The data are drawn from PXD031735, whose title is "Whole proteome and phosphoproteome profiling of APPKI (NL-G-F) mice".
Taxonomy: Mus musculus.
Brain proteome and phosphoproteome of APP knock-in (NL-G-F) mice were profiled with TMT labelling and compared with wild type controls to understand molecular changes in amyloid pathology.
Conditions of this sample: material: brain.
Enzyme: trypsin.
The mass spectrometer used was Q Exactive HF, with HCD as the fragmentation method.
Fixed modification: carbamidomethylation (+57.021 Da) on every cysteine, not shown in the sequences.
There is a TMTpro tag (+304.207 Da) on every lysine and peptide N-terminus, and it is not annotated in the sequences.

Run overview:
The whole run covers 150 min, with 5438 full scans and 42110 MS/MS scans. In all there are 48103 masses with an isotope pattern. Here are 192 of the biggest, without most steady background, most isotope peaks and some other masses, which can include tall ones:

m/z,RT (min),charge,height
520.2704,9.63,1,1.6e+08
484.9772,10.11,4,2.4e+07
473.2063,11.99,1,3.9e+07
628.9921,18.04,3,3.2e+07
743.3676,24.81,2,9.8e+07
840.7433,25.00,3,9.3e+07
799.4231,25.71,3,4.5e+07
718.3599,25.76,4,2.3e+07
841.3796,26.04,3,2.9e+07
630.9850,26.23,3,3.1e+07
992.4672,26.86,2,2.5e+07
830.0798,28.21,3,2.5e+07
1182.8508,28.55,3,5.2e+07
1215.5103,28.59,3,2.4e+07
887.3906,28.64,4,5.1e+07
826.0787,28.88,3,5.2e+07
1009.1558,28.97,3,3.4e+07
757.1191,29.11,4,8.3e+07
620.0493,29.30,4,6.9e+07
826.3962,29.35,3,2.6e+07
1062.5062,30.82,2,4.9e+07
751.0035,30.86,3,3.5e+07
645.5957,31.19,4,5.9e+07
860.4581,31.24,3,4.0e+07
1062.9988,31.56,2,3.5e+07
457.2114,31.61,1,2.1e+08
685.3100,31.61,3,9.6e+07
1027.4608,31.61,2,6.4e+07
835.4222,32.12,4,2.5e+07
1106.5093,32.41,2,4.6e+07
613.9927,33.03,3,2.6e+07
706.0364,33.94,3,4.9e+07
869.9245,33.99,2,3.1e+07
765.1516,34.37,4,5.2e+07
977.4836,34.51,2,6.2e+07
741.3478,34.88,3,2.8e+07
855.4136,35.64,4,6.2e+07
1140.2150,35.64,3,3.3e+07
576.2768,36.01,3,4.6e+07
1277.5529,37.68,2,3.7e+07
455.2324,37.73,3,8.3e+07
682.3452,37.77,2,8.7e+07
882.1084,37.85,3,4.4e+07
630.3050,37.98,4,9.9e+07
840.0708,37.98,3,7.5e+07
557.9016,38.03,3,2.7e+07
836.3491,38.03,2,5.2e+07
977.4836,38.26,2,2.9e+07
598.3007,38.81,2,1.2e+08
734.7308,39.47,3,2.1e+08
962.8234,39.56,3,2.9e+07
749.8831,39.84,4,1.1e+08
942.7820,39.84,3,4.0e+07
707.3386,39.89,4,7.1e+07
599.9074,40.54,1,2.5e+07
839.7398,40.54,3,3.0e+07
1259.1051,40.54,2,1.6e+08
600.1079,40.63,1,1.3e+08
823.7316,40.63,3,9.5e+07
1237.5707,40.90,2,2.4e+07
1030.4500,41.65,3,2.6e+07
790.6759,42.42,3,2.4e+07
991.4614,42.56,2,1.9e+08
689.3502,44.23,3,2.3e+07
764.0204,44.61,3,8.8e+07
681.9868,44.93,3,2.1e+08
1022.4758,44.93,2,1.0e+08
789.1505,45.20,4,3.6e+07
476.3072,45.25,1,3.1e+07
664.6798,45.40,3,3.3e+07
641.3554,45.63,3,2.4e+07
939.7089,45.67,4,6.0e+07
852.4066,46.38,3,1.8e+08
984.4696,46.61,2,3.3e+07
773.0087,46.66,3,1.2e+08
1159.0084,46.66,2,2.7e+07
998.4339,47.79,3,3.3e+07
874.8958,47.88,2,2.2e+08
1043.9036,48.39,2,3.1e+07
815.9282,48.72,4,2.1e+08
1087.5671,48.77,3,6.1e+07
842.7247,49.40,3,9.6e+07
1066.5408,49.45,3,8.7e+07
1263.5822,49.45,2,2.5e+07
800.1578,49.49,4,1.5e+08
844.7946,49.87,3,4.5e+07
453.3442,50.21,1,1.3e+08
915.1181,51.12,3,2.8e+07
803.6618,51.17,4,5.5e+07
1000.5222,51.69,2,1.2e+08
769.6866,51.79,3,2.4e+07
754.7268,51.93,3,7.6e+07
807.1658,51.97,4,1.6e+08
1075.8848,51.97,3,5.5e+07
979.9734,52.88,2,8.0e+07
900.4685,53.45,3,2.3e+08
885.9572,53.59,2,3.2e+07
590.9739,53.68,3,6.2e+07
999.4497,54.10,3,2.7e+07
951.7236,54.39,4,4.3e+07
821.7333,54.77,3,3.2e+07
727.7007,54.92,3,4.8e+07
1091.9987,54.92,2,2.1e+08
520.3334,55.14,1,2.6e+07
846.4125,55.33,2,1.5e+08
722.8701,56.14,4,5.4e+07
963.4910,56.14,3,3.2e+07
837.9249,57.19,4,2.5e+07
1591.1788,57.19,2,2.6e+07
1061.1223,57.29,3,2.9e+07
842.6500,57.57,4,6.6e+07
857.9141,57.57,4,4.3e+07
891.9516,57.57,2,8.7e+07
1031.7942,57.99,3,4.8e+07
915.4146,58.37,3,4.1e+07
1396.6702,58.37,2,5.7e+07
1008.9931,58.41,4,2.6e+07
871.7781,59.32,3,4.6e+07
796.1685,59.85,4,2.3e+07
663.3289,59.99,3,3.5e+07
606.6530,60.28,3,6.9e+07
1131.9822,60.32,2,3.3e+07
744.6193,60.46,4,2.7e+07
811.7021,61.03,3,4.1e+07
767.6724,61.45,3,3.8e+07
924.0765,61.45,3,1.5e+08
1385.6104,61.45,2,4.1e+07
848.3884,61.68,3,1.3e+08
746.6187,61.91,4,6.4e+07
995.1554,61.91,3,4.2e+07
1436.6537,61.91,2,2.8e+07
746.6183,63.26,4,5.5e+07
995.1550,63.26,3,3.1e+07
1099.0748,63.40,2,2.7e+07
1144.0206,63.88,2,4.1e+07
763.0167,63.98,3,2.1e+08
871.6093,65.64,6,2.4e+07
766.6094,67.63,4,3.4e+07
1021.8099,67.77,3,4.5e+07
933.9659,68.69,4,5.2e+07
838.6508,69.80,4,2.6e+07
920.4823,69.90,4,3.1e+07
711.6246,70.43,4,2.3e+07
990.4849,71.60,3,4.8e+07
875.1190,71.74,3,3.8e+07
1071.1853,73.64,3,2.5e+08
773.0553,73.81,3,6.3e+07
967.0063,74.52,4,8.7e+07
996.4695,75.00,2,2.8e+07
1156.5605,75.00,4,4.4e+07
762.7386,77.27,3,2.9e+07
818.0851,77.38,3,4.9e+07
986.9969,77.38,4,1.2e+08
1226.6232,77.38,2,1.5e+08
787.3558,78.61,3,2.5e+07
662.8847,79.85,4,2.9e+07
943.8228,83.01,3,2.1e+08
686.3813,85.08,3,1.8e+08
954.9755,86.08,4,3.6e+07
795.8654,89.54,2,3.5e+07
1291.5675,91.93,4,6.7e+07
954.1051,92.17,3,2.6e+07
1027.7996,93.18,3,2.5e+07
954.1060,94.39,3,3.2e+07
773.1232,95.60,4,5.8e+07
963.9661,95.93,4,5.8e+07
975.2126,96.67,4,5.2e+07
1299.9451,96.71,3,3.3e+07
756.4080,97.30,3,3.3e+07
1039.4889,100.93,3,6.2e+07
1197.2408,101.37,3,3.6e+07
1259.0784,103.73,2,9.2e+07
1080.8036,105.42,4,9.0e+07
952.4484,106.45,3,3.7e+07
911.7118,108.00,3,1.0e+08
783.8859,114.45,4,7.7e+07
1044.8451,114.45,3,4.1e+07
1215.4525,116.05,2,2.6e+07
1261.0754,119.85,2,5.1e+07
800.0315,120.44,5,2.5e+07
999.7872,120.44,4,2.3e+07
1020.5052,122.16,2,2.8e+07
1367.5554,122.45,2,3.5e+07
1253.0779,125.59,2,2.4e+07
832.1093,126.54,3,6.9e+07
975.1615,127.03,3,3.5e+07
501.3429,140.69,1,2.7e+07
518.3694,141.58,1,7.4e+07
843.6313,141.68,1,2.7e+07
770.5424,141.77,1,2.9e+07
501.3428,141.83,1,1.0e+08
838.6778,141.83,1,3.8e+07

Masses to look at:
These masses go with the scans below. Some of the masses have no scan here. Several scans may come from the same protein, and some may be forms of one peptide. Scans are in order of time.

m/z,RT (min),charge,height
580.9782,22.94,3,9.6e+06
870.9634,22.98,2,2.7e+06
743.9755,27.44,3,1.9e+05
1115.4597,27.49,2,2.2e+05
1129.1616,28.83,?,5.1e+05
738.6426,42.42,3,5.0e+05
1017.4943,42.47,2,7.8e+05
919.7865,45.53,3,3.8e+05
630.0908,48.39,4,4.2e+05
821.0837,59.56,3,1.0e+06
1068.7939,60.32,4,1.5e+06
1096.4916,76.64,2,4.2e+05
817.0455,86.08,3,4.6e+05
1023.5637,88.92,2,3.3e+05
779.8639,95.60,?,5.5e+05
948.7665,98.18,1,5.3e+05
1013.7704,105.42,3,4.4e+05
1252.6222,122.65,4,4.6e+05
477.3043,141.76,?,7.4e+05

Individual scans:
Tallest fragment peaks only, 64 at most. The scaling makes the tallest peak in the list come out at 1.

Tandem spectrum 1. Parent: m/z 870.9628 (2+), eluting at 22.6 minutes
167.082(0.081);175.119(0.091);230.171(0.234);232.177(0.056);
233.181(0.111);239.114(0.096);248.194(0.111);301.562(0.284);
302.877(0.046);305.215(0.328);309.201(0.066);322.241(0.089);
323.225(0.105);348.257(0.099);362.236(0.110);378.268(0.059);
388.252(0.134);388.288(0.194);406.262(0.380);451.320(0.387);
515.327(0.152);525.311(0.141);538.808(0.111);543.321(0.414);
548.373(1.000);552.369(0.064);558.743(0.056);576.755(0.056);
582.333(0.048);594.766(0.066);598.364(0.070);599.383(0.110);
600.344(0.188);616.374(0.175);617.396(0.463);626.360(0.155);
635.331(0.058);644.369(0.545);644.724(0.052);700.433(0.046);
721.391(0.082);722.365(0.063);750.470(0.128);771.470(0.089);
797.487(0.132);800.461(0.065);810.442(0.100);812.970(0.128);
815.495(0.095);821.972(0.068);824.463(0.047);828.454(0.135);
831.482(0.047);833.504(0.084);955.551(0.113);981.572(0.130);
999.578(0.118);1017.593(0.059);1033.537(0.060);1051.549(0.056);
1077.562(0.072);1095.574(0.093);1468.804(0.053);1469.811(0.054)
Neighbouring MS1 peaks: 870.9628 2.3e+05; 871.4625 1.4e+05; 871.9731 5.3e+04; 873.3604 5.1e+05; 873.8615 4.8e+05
Fragment annotation:
451.320,y1 +K
548.373,y2 +P
406.262,b1 +T
543.321,b2 +H
644.369,b3 +T
828.454,b5 +PS
617.396,y3-H3PO4
815.495,y5-H3PO4
999.578,y7-H3PO4
525.311,b2-H2O
626.360,b3-H2O
810.442,b5-H2O
1095.574,b8-H3PO4
378.268,a1
515.327,a2
616.374,a3
800.461,a5
821.972,p-H3PO4++
239.114,internal-HT
305.215,cleaved tag
Likeliest peptide: THTPSPTS(ph)PK (confident)
Source protein: Adenylyl cyclase-associated protein 2 (Cap2, Q9CYT6)

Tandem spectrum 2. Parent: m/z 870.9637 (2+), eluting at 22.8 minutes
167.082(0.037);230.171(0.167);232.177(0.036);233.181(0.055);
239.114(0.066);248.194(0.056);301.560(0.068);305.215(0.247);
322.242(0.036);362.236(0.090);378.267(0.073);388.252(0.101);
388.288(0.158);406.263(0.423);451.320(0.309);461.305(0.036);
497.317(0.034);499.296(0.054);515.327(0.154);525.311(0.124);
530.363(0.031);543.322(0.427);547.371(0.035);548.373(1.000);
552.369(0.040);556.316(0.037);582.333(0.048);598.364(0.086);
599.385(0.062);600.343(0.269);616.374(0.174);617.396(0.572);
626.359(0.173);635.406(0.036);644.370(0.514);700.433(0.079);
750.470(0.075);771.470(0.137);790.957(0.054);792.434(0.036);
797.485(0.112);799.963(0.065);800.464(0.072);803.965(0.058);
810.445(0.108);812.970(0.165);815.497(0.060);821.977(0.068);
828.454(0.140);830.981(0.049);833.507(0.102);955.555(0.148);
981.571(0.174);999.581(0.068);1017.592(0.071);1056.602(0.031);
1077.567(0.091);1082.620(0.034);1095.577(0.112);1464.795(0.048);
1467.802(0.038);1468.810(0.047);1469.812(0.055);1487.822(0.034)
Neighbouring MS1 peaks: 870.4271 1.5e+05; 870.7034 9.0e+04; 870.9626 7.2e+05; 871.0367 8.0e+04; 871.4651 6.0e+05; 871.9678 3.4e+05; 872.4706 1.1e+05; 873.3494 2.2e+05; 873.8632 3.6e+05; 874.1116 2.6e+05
Fragment annotation:
451.320,y1 +K
548.373,y2 +P
635.406,y3 +S
833.507,y5 +PT
406.263,b1 +T
543.322,b2 +H
644.370,b3 +T
530.363,y2-H2O
617.396,y3-H2O
815.497,y5-H2O
999.581,y7-H3PO4
525.311,b2-H2O
626.359,b3-H2O
810.445,b5-H3PO4
1095.577,b8-H3PO4
378.267,a1
515.327,a2
616.374,a3
821.977,p-H3PO4++
239.114,internal-HT
305.215,cleaved tag
Likeliest peptide: THTPS(ph)PTSPK (possible) or THTPSPTS(ph)PK (possible) or THTPSPT(ph)SPK (unlikely)
The peaks do not settle the modification site.
Source protein: Adenylyl cyclase-associated protein 2 (Cap2, Q9CYT6)

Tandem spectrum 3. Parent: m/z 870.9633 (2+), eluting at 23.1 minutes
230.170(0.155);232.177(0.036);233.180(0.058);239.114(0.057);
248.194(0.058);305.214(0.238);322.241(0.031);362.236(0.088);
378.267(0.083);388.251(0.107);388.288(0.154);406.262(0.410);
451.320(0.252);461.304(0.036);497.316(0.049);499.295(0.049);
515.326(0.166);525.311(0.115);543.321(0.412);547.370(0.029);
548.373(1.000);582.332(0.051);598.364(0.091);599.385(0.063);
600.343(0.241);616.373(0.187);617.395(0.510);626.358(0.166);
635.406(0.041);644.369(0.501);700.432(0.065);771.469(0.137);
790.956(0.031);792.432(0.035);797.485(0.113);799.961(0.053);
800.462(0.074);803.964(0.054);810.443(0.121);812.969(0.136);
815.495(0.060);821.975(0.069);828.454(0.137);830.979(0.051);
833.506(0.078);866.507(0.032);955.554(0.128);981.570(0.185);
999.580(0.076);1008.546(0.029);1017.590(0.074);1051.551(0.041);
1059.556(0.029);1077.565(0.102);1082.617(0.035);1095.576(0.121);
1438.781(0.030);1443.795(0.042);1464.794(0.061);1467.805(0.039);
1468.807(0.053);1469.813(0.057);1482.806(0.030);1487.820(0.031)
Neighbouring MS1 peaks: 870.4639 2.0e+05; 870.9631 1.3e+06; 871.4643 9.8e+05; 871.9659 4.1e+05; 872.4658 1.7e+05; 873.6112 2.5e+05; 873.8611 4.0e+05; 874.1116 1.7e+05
Same precursor as scan 1. A modification may sit on another residue here, which would move the fragments between the two sites. Shared peaks include scan 1's b1, b2, b3, y1 and y2.
Fragment annotation:
451.320,y1 +K
548.373,y2 +P
635.406,y3 +S
833.506,y5 +PT
406.262,b1 +T
543.321,b2 +H
644.369,b3 +T
617.395,y3-H2O
815.495,y5-H2O
999.580,y7-H3PO4
525.311,b2-H2O
626.358,b3-H2O
810.443,b5-H3PO4
1008.546,b7-H3PO4
1095.576,b8-H3PO4
378.267,a1
515.326,a2
616.373,a3
821.975,p-H3PO4++
239.114,internal-HT
305.214,cleaved tag
Likeliest peptide: THTPS(ph)PTSPK (possible) or THTPSPT(ph)SPK (unlikely) or THTPSPTS(ph)PK (unlikely)
The peaks do not settle the modification site.
Source protein: Adenylyl cyclase-associated protein 2 (Cap2, Q9CYT6)

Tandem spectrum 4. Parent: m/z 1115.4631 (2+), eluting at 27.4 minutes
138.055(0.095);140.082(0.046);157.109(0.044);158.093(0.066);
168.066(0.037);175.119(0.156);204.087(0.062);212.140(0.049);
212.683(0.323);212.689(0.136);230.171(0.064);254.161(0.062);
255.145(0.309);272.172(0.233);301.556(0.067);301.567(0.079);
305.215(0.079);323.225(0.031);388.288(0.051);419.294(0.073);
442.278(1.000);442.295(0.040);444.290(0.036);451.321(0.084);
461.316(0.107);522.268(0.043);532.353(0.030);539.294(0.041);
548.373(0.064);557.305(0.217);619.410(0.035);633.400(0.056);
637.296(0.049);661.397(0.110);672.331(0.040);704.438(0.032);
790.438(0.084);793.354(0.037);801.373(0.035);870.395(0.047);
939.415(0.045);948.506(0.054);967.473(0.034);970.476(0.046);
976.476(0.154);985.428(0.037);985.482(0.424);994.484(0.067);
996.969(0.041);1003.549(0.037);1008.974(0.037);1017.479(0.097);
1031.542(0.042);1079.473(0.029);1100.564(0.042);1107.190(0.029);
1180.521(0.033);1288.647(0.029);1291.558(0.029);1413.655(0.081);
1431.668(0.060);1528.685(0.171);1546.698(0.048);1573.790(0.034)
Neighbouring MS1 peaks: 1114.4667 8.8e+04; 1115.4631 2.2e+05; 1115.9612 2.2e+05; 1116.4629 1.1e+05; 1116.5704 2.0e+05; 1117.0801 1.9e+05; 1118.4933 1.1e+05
Fragment annotation:
175.119,y1 +R
272.172,y2 +P
442.278,y4 +GL
557.305,y5 +D
672.331,y6 +D
801.373,y7 +E
461.316,b1 +R
532.353,b2 +A
661.397,b3 +E
790.438,b4 +E
948.506,b6 +TG
157.109,y1-H2O
158.093,y1-NH3
254.161,y2-H2O
255.145,y2-NH3
539.294,y5-H2O
870.395,y8-H3PO4
1031.542,b7-CH4SO
633.400,a3
305.215,cleaved tag
Likeliest peptide: RAEETGM(ox)S(ph)S(ph)EDDGLPR (probable) or RAEET(ph)GM(ox)SS(ph)EDDGLPR (unlikely)
The peaks do not settle the modification site.
Source protein: Capping protein inhibiting regulator of actin like (Cracdl, E9Q3M9)

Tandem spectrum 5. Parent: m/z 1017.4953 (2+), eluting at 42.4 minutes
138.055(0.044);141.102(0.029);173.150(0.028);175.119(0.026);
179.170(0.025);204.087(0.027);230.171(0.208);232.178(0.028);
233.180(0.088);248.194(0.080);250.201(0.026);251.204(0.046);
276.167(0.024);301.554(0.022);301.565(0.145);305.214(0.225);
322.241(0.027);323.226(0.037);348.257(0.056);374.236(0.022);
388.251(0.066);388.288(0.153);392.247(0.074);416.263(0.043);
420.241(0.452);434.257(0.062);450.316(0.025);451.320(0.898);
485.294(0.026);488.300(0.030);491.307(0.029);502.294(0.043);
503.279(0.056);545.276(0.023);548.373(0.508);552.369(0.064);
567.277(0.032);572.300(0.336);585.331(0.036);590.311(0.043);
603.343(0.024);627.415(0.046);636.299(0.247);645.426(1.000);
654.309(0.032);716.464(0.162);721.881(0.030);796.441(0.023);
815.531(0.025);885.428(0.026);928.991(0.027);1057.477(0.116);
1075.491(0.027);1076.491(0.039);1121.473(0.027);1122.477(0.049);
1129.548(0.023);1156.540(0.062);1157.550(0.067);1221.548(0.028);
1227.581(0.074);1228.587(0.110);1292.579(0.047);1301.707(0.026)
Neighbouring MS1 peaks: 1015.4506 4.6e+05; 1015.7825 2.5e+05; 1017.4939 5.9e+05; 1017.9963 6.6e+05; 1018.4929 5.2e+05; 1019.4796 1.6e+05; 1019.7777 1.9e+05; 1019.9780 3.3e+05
Fragment annotation:
451.320,y1 +K
548.373,y2 +P
645.426,y3 +P
716.464,y4 +A
815.531,y5 +V
420.241,b1 +D
567.277,b2 +M(ox)
654.309,b3 +S
627.415,y3-H2O
503.279,b2-CH4SO
590.311,b3-CH4SO
636.299,b3-H2O
1121.473,b8-H3PO4
392.247,a1
305.214,cleaved tag
Likeliest peptide: DM(ox)SPS(ph)EGDVAPPK (possible) or DM(ox)S(ph)PSEGDVAPPK (possible)
The peaks do not settle the modification site.
Source protein: Capping protein inhibiting regulator of actin like (Cracdl, E9Q3M9)

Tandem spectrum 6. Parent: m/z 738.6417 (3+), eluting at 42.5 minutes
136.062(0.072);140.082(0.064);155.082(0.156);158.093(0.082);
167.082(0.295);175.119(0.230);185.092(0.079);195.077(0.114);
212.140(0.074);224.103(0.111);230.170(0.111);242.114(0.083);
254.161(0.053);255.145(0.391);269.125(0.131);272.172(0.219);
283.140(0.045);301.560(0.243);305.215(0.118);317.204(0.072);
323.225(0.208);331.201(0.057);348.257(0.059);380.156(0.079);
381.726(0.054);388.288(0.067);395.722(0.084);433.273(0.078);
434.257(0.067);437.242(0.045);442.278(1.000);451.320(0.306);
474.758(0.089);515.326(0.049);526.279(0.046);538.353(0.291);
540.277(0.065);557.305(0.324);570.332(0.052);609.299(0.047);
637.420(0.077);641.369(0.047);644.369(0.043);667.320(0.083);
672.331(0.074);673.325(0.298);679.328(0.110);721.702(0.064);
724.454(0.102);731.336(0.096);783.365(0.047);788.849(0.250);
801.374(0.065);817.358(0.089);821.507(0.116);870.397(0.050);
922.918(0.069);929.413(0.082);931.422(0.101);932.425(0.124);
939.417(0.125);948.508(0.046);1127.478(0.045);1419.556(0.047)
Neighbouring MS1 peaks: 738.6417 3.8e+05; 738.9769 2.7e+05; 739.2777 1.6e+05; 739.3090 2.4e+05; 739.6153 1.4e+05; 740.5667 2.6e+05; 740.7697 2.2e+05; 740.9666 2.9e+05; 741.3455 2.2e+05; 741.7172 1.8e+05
Against scan 4, this peptide measures about 16.01 Da lighter. Recurring here: scan 4's b6, y1, y2, y4, y5, y6 and y7.
Fragment annotation:
175.119,y1 +R
272.172,y2 +P
442.278,y4 +GL
557.305,y5 +D
672.331,y6 +D
801.374,y7 +E
331.201,b3++ +RAE
395.722,b4++ +E
948.508,b6 +TG
474.758,b6++
540.277,b7++ +M
158.093,y1-NH3
254.161,y2-H2O
255.145,y2-NH3
783.365,y7-H2O
870.397,y8-H3PO4
515.326,b2-NH3
644.369,b3-NH3
437.242,b5-H2O++
305.215,cleaved tag
Likeliest peptide: RAEETGMS(ph)S(ph)EDDGLPR (probable)
Source protein: Capping protein inhibiting regulator of actin like (Cracdl, E9Q3M9)

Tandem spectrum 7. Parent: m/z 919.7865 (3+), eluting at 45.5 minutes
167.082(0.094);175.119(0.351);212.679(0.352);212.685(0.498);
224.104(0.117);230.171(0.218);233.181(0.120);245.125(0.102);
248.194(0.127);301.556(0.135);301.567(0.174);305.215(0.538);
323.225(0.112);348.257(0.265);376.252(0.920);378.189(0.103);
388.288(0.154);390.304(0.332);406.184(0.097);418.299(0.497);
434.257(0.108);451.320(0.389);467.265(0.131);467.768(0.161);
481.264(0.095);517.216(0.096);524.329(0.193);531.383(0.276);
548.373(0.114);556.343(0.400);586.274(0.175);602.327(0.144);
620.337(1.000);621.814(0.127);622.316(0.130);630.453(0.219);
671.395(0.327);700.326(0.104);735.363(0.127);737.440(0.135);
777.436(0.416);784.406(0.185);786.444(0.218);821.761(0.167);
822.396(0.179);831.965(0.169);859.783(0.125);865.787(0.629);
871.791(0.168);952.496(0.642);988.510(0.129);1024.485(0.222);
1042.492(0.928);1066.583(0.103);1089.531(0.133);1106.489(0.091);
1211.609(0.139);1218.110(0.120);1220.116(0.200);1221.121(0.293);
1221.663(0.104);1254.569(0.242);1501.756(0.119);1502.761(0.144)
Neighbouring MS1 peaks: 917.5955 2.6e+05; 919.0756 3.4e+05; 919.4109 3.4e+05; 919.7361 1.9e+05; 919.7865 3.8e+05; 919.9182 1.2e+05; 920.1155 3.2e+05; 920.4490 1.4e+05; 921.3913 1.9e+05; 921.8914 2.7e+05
Fragment annotation:
175.119,y1 +R
620.337,y6
735.363,y7 +D
822.396,y8 +S
1106.489,y10 +HM(ox)
418.299,b1 +I
531.383,b2 +L
630.453,b3 +V
524.329,b7++
245.125,y2-NH3
602.327,y6-H2O
1042.492,y10-CH4SO
1254.569,y12-CH4SO
671.395,b10-H3PO4++
777.436,b12-H3PO4++
390.304,a1
305.215,cleaved tag
Likeliest peptide: ILVSSSRPQS(ph)PDHM(ox)SDASISSR (possible) or ILVS(ph)SSRPQSPDHM(ox)SDASISSR (unlikely) or ILVSSS(ph)RPQSPDHM(ox)SDASISSR (unlikely) or ILVSS(ph)SRPQSPDHM(ox)SDASISSR (unlikely)
The peaks do not settle the modification site.
Source protein: Capping protein inhibiting regulator of actin like (Cracdl, E9Q3M9)

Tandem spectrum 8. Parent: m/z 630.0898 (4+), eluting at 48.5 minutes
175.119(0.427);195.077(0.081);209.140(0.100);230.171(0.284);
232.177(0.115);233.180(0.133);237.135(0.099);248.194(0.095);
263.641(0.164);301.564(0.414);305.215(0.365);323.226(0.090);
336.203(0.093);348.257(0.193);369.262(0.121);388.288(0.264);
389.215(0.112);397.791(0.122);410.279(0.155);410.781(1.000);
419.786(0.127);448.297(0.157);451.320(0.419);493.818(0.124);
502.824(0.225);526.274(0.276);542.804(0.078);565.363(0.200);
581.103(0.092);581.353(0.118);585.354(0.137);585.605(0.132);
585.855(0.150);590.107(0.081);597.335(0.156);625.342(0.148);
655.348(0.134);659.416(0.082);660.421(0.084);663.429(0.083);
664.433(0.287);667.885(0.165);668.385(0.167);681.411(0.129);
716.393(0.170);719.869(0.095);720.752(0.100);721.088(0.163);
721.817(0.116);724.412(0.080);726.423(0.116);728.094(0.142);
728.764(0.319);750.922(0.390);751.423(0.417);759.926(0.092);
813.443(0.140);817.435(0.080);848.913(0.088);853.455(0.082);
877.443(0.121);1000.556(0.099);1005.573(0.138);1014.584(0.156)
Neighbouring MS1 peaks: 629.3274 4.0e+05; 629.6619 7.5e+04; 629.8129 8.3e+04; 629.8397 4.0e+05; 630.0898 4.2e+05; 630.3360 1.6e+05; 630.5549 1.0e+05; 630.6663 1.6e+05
Fragment annotation:
451.320,y1 +K
681.411,y3 +TE
667.885,y9++
369.262,b1++ +K
750.922,y11-H3PO4++
410.781,b2-H3PO4++
542.804,b4-H3PO4++
625.342,p-H2O++++
305.215,cleaved tag
668.385,y9++ M+1
751.423,y11-H3PO4++ M+1
Likeliest peptide: KT(ph)PS(ph)PVRATETEK as its M+1 isotope (possible)
Source protein: Kinesin-like protein KIF1A (Kif1a, P33173), if the peptide is right

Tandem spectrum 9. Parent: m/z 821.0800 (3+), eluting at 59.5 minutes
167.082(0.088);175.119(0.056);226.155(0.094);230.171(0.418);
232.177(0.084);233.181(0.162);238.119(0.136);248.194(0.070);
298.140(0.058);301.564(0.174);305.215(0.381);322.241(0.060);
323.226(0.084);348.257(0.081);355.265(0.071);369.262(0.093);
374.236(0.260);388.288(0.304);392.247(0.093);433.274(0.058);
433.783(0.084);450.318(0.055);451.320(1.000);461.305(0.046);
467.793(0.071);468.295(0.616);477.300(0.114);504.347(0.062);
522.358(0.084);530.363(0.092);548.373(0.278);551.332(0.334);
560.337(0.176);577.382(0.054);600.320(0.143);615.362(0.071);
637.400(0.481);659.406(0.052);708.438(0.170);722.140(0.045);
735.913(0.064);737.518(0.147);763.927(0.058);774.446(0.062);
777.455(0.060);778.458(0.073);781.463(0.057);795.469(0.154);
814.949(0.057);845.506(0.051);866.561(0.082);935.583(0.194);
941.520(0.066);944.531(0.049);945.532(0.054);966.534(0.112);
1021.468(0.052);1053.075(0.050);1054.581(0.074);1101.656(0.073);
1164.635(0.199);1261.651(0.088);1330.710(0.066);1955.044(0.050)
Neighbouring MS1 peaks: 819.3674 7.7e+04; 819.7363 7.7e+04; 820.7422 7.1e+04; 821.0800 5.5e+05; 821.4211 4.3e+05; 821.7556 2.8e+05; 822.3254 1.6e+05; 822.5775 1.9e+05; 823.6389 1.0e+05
Fragment annotation:
451.320,y1 +K
637.400,y2 +W
708.438,y3 +A
795.469,y4 +S
966.534,y6 +GN
1164.635,y8 +PT
737.518,b1 +K
369.262,b1++
866.561,b2 +E
433.783,b2++
777.455,y4-H2O
1330.710,y10-H3PO4
935.583,b3-H3PO4
468.295,b3-H3PO4++
600.320,b5-H3PO4++
305.215,cleaved tag
Likeliest peptide: KES(ph)PS(ph)PTGNSAWK (probable)
Source protein: Capping protein inhibiting regulator of actin like (Cracdl, E9Q3M9)

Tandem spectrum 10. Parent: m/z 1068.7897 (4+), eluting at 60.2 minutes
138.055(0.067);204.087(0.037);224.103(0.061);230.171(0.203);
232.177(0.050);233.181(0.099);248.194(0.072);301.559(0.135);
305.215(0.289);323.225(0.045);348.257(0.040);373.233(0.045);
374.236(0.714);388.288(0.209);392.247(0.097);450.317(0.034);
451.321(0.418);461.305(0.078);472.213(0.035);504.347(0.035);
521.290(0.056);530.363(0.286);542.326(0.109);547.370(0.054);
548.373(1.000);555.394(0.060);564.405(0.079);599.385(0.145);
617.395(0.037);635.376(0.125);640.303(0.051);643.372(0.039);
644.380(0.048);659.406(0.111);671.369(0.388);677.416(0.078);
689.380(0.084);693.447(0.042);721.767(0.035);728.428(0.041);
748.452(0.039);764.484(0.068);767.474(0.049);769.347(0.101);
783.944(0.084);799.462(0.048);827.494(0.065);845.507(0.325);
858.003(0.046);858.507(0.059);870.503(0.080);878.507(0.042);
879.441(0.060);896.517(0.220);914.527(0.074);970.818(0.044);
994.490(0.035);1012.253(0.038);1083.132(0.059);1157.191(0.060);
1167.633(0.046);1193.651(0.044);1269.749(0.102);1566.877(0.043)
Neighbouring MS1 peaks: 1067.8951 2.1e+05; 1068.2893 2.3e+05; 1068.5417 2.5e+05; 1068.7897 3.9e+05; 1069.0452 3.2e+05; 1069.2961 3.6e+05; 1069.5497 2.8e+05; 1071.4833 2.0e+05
Fragment annotation:
451.321,y1 +K
548.373,y2 +P
677.416,y3 +E
994.490,b6
530.363,y2-H2O
659.406,y3-H2O
305.215,cleaved tag
Likeliest peptide: PM(ox)SSRDRDLHPGHHHFGSCSPLSQLWPGPEPK as its M+1 isotope (unlikely) or AAPPASPVPPSPLSSSSSSSGASQCAEEDVDYSALEK as its M+1 isotope (unlikely)
The evidence is split between these peptides.

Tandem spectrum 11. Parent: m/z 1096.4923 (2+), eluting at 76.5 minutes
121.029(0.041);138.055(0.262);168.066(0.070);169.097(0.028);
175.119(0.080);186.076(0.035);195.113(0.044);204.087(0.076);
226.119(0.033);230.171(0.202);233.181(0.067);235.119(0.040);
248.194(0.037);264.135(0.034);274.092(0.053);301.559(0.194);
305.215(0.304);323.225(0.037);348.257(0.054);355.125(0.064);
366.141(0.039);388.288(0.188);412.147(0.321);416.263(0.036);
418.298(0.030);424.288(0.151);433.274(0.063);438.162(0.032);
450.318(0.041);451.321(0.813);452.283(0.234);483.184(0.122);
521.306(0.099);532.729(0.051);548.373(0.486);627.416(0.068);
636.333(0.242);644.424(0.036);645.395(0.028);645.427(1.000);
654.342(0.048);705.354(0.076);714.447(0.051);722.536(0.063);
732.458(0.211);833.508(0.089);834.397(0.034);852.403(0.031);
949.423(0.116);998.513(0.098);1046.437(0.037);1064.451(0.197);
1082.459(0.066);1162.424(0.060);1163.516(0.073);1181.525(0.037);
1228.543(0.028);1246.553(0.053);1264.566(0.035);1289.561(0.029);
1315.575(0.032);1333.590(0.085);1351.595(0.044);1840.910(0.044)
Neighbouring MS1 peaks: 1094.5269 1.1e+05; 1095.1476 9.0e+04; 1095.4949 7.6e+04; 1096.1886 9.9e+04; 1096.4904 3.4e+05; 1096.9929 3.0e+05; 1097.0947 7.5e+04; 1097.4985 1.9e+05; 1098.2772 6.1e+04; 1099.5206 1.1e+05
Fragment annotation:
451.321,y1 +K
548.373,y2 +P
645.427,y3 +P
732.458,y4 +S
452.283,b1 +F
654.342,b3 +SD
627.416,y3-H2O
714.447,y4-H2O
521.306,b2-H2O
636.333,b3-H2O
852.403,b5-H3PO4
1082.459,b7-H3PO4
1162.424,b7-H2O
1181.525,b8-H3PO4
424.288,a1
195.113,internal-PP
305.215,cleaved tag
Likeliest peptide: FSDS(ph)EDDVT(ph)SPPK (possible) or FSDS(ph)EDDVTS(ph)PPK (unlikely) or FS(ph)DSEDDVT(ph)SPPK (unlikely) or FS(ph)DS(ph)EDDVTSPPK (unlikely)
The peaks do not settle the modification site.
Source protein: RNA exonuclease 1 homolog (Rexo1, Q7TT28)

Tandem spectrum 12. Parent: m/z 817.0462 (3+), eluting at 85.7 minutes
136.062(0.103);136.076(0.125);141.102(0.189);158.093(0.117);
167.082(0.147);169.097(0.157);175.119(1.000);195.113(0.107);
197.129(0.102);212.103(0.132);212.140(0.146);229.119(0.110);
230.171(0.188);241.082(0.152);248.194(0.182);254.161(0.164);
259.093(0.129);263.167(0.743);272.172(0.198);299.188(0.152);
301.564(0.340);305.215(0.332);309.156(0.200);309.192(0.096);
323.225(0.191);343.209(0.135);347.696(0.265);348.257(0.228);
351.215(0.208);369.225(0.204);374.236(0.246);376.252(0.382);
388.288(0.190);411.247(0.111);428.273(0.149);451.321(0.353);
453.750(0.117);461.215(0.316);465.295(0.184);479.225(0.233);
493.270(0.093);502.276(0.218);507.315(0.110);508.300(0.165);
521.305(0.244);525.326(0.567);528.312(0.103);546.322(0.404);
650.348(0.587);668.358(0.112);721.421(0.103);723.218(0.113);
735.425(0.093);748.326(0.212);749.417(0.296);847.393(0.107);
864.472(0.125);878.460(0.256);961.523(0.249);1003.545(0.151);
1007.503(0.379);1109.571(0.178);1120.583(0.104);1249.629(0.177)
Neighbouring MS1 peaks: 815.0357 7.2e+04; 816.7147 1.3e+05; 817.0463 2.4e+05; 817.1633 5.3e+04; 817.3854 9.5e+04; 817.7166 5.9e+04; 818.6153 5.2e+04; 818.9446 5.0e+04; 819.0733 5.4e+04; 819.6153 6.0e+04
Fragment annotation:
175.119,y1 +R
428.273,y3 +PR
525.326,y4 +P
263.167,y4++
748.326,b3 +S(ph)FE
847.393,b4 +V
158.093,y1-NH3
411.247,y3-NH3
507.315,y4-H2O
508.300,y4-NH3
453.750,y8-H3PO4++
1003.545,y9-H3PO4
502.276,y9-H3PO4++
521.305,b2-H3PO4
650.348,b3-H3PO4
749.417,b4-H3PO4
878.460,b5-H3PO4
1007.503,b6-H3PO4
1120.583,b7-H3PO4
1249.629,b8-H3PO4
195.113,internal-PP
212.103,internal-PN
229.119,internal-EV
241.082,internal-EE-H2O
254.161,internal-PR
259.093,internal-EE
309.156,internal-PPN
351.215,internal-PPR
305.215,cleaved tag
Likeliest peptide: S(ph)FEVEEIEPPNST(ph)PPRR as its M+1 isotope (likely) or S(ph)FEVEEIEPPNS(ph)TPPRR as its M+1 isotope (unlikely)
The peaks do not settle the modification site.
Source protein: Septin-9 (Septin9, Q80UG5), if the peptide is right

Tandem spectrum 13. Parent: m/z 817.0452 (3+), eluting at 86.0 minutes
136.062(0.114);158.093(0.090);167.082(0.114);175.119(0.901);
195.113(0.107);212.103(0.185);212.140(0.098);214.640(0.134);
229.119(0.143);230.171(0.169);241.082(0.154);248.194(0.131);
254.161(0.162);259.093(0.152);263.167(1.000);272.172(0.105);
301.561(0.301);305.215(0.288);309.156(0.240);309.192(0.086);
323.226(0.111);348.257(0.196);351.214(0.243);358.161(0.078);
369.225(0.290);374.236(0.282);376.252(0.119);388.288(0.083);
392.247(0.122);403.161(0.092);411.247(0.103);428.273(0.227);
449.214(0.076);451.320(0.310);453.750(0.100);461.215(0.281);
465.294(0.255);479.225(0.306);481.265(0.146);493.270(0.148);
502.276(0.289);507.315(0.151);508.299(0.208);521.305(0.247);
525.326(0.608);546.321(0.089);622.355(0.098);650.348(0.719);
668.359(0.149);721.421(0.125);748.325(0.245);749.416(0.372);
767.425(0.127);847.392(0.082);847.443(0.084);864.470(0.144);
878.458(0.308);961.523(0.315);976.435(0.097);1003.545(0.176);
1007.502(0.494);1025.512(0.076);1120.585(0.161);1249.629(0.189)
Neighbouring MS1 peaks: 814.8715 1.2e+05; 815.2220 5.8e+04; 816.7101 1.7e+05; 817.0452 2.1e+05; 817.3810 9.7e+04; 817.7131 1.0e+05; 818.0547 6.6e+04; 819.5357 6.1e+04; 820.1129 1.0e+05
Fragment annotation:
175.119,y1 +R
428.273,y3 +PR
214.640,y3++
525.326,y4 +P
263.167,y4++
748.325,b3 +S(ph)FE
847.392,b4 +V
976.435,b5 +E
158.093,y1-NH3
411.247,y3-NH3
507.315,y4-H2O
508.299,y4-NH3
453.750,y8-H3PO4++
1003.545,y9-H3PO4
502.276,y9-H3PO4++
521.305,b2-H3PO4
650.348,b3-H3PO4
749.416,b4-H3PO4
878.458,b5-H3PO4
1007.502,b6-H3PO4
1120.585,b7-H3PO4
1249.629,b8-H3PO4
195.113,internal-PP
212.103,internal-PN
229.119,internal-EV
241.082,internal-EE-H2O
254.161,internal-PR
259.093,internal-EE
309.156,internal-PPN
351.214,internal-PPR
358.161,internal-EVE
305.215,cleaved tag
Likeliest peptide: S(ph)FEVEEIEPPNST(ph)PPRR as its M+1 isotope (probable) or S(ph)FEVEEIEPPNS(ph)TPPRR as its M+1 isotope (unlikely)
The peaks do not settle the modification site.
Source protein: Septin-9 (Septin9, Q80UG5)

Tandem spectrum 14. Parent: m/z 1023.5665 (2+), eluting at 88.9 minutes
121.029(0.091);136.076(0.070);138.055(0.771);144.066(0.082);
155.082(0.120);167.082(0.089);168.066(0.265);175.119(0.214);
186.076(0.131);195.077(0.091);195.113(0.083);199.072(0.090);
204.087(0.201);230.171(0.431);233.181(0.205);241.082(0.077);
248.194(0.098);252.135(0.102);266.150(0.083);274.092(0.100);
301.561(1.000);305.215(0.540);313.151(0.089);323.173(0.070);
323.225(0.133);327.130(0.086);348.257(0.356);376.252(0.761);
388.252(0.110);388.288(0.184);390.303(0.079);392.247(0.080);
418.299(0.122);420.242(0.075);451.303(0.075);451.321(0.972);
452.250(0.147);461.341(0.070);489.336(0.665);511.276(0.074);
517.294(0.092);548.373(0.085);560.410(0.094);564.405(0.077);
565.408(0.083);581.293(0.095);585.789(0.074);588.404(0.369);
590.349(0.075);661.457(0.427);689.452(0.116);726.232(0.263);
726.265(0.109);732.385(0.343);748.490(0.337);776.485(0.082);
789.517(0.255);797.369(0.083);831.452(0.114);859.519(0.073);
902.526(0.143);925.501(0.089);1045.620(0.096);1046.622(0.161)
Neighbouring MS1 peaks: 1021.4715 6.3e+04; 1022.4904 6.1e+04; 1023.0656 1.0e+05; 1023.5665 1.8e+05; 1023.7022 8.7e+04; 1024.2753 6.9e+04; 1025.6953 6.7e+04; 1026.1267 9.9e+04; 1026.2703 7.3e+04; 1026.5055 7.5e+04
Fragment annotation:
451.321,y1 +K
564.405,y2 +L
661.457,y3 +P
748.490,y4 +S
1045.620,y7 +PAE
376.252,b1 +A
489.336,b2 +L
588.404,b3 +V
689.452,b4 +T
776.485,b5 +S
859.519,y5-H2O
902.526,b7-H3PO4
348.257,a1
461.341,a2
560.410,a3
305.215,cleaved tag
565.408,y2 M+1
1046.622,y7 M+1
Likeliest peptide: ALVTSGS(ph)PAESPLK as its M+1 isotope (probable)
Source protein: Capping protein inhibiting regulator of actin like (Cracdl, E9Q3M9)

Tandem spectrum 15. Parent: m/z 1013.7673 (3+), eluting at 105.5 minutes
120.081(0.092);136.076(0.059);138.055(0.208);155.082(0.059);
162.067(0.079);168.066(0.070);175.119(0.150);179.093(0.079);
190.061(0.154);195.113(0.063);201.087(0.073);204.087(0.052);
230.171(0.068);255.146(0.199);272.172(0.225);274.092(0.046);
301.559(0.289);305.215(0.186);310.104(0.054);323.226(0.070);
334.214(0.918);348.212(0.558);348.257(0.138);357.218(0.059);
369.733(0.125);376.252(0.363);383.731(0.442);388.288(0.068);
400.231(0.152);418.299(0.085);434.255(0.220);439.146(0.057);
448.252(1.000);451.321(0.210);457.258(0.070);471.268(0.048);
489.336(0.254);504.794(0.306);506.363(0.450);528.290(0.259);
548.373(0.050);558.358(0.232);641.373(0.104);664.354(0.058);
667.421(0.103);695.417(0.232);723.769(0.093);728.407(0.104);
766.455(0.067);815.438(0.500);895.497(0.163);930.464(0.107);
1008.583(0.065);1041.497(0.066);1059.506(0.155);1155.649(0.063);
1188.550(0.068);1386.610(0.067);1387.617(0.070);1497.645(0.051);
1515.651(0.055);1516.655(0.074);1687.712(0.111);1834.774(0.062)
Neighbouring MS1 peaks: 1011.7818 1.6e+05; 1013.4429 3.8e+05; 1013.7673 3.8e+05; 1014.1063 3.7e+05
Fragment annotation:
175.119,y1 +R
272.172,y2 +P
400.231,y4 +GA
471.268,y5 +A
528.290,y6 +G
641.373,y7 +L
728.407,y8 +S
815.438,y9 +S
930.464,y10 +D
1059.506,y11 +E
1188.550,y12 +E
376.252,b1 +A
489.336,b2 +L
255.146,y2-NH3
1041.497,y11-H2O
1386.610,y14-H3PO4
1515.651,y15-H3PO4
1687.712,y17-H3PO4
1834.774,y18-H3PO4
558.358,b3-H3PO4
695.417,b4-H3PO4
348.212,b4-H3PO4++
766.455,b5-H3PO4
383.731,b5-H3PO4++
895.497,b6-H3PO4
448.252,b6-H3PO4++
1008.583,b7-H3PO4
504.794,b7-H3PO4++
1155.649,b8-H3PO4
664.354,b10-H3PO4++
348.257,a1
201.087,internal-AE
120.081,immonium F
305.215,cleaved tag
1387.617,y14-H3PO4 M+1
1516.655,y15-H3PO4 M+1
Likeliest peptide: ALS(ph)HAELFGDES(ph)EEEDSSLGAGAPR as its M+1 isotope (probable)
Source protein: RNA exonuclease 1 homolog (Rexo1, Q7TT28)

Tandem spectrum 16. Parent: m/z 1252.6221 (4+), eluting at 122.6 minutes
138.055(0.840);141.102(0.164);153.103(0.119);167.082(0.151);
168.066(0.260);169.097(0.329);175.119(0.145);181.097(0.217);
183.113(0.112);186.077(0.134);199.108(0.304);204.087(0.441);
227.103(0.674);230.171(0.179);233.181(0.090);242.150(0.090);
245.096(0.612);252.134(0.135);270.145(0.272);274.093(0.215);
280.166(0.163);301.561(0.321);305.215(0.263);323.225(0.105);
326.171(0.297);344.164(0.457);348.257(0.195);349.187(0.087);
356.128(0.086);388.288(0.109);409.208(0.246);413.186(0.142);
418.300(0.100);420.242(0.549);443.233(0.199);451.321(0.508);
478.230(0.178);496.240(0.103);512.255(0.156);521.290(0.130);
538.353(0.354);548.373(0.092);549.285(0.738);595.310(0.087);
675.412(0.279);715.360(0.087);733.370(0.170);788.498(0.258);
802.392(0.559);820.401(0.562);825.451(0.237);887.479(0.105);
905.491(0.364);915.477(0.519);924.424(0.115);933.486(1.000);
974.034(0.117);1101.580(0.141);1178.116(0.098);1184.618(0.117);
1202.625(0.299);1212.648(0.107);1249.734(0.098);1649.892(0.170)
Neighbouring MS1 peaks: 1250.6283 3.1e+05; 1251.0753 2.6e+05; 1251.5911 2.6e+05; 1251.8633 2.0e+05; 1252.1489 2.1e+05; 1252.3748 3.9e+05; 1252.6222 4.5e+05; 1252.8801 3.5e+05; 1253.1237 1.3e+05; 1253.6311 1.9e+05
Fragment annotation:
451.321,y1 +K
538.353,y2 +S
675.412,y3 +H
788.498,y4 +L
1249.734,y8
1649.892,y12
825.451,y12++
974.034,y15++ +PSL
420.242,b1 +D
549.285,b2 +E
733.370,b4 +PS
820.401,b5 +S
933.486,b6 +L
1101.580,b8 +PA
1202.625,b9 +T
715.360,b4-H2O
802.392,b5-H2O
915.477,b6-H2O
1184.618,b9-H2O
521.290,a2
905.491,a6
141.102,internal-PA-CO
169.097,internal-PA
181.097,internal-TP-H2O
199.108,internal-TP
227.103,internal-EP
245.096,internal-PM(ox)
252.134,internal-PAT-H2O
270.145,internal-PAT
326.171,internal-PEV
344.164,internal-PM(ox)V
443.233,internal-PM(ox)VV
496.240,internal-PATPE
595.310,internal-PATPEV
305.215,cleaved tag
Likeliest peptide: DEPSSLPATPEVTEPM(ox)VVSVPS(ph)LES(ph)PSLPESSPNHILHSK as its M+2 isotope (possible) or DEPSSLPATPEVT(ph)EPM(ox)VVS(ph)VPSLESPSLPESSPNHILHSK as its M+2 isotope (unlikely) or DEPSSLPATPEVTEPM(ox)VVS(ph)VPSLES(ph)PSLPESSPNHILHSK as its M+2 isotope (unlikely) or DEPSSLPATPEVTEPM(ox)VVSVPSLES(ph)PS(ph)LPESSPNHILHSK as its M+2 isotope (unlikely)
The peaks do not settle the modification site.
Source protein: Capping protein inhibiting regulator of actin like (Cracdl, E9Q3M9), if the peptide is right

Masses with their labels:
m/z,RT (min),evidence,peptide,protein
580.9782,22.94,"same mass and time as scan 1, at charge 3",THTPSPTS(ph)PK,Cap2
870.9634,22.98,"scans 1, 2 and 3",THTPSPTS(ph)PK,Cap2
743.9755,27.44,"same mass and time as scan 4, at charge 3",RAEETGM(ox)S(ph)S(ph)EDDGLPR (site uncertain),Cracdl
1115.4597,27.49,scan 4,RAEETGM(ox)S(ph)S(ph)EDDGLPR (site uncertain),Cracdl
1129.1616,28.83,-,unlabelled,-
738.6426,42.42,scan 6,RAEETGMS(ph)S(ph)EDDGLPR,Cracdl
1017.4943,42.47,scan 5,DM(ox)SPS(ph)EGDVAPPK (site uncertain),Cracdl
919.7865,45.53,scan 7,ILVSSSRPQS(ph)PDHM(ox)SDASISSR (site uncertain),Cracdl
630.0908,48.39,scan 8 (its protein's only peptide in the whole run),KT(ph)PS(ph)PVRATETEK as its M+1 isotope (uncertain),"Kif1a, if the peptide is right (rests on one peptide)"
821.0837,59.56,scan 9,KES(ph)PS(ph)PTGNSAWK,Cracdl
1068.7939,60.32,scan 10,PM(ox)SSRDRDLHPGHHHFGSCSPLSQLWPGPEPK as its M+1 isotope (only a guess),-
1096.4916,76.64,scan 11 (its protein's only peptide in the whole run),FSDS(ph)EDDVT(ph)SPPK (site uncertain),Rexo1 (rests on one peptide)
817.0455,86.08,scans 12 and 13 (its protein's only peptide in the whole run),S(ph)FEVEEIEPPNST(ph)PPRR as its M+1 isotope (site uncertain),Septin9 (rests on one peptide)
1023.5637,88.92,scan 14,ALVTSGS(ph)PAESPLK as its M+1 isotope,Cracdl
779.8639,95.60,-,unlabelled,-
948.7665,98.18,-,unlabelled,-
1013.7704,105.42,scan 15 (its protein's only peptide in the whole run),ALS(ph)HAELFGDES(ph)EEEDSSLGAGAPR as its M+1 isotope,Rexo1 (rests on one peptide)
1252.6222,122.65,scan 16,DEPSSLPATPEVTEPM(ox)VVSVPS(ph)LES(ph)PSLPESSPNHILHSK as its M+2 isotope (only a guess),"Cracdl, if the peptide is right"
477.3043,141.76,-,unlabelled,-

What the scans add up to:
- Scans 4, 5, 6, 7, 9 and 14: 5 peptides of Capping protein inhibiting regulator of actin like (Cracdl, E9Q3M9). These scans cover residues 43-55, 146-161, 180-201, 568-580 and 724-737 of its 1175 residues. Scan 16 may belong here too.
- Scans 11 and 15: 2 peptides of RNA exonuclease 1 homolog (Rexo1, Q7TT28). These scans cover residues 276-288 and 503-527 of its 1213 residues.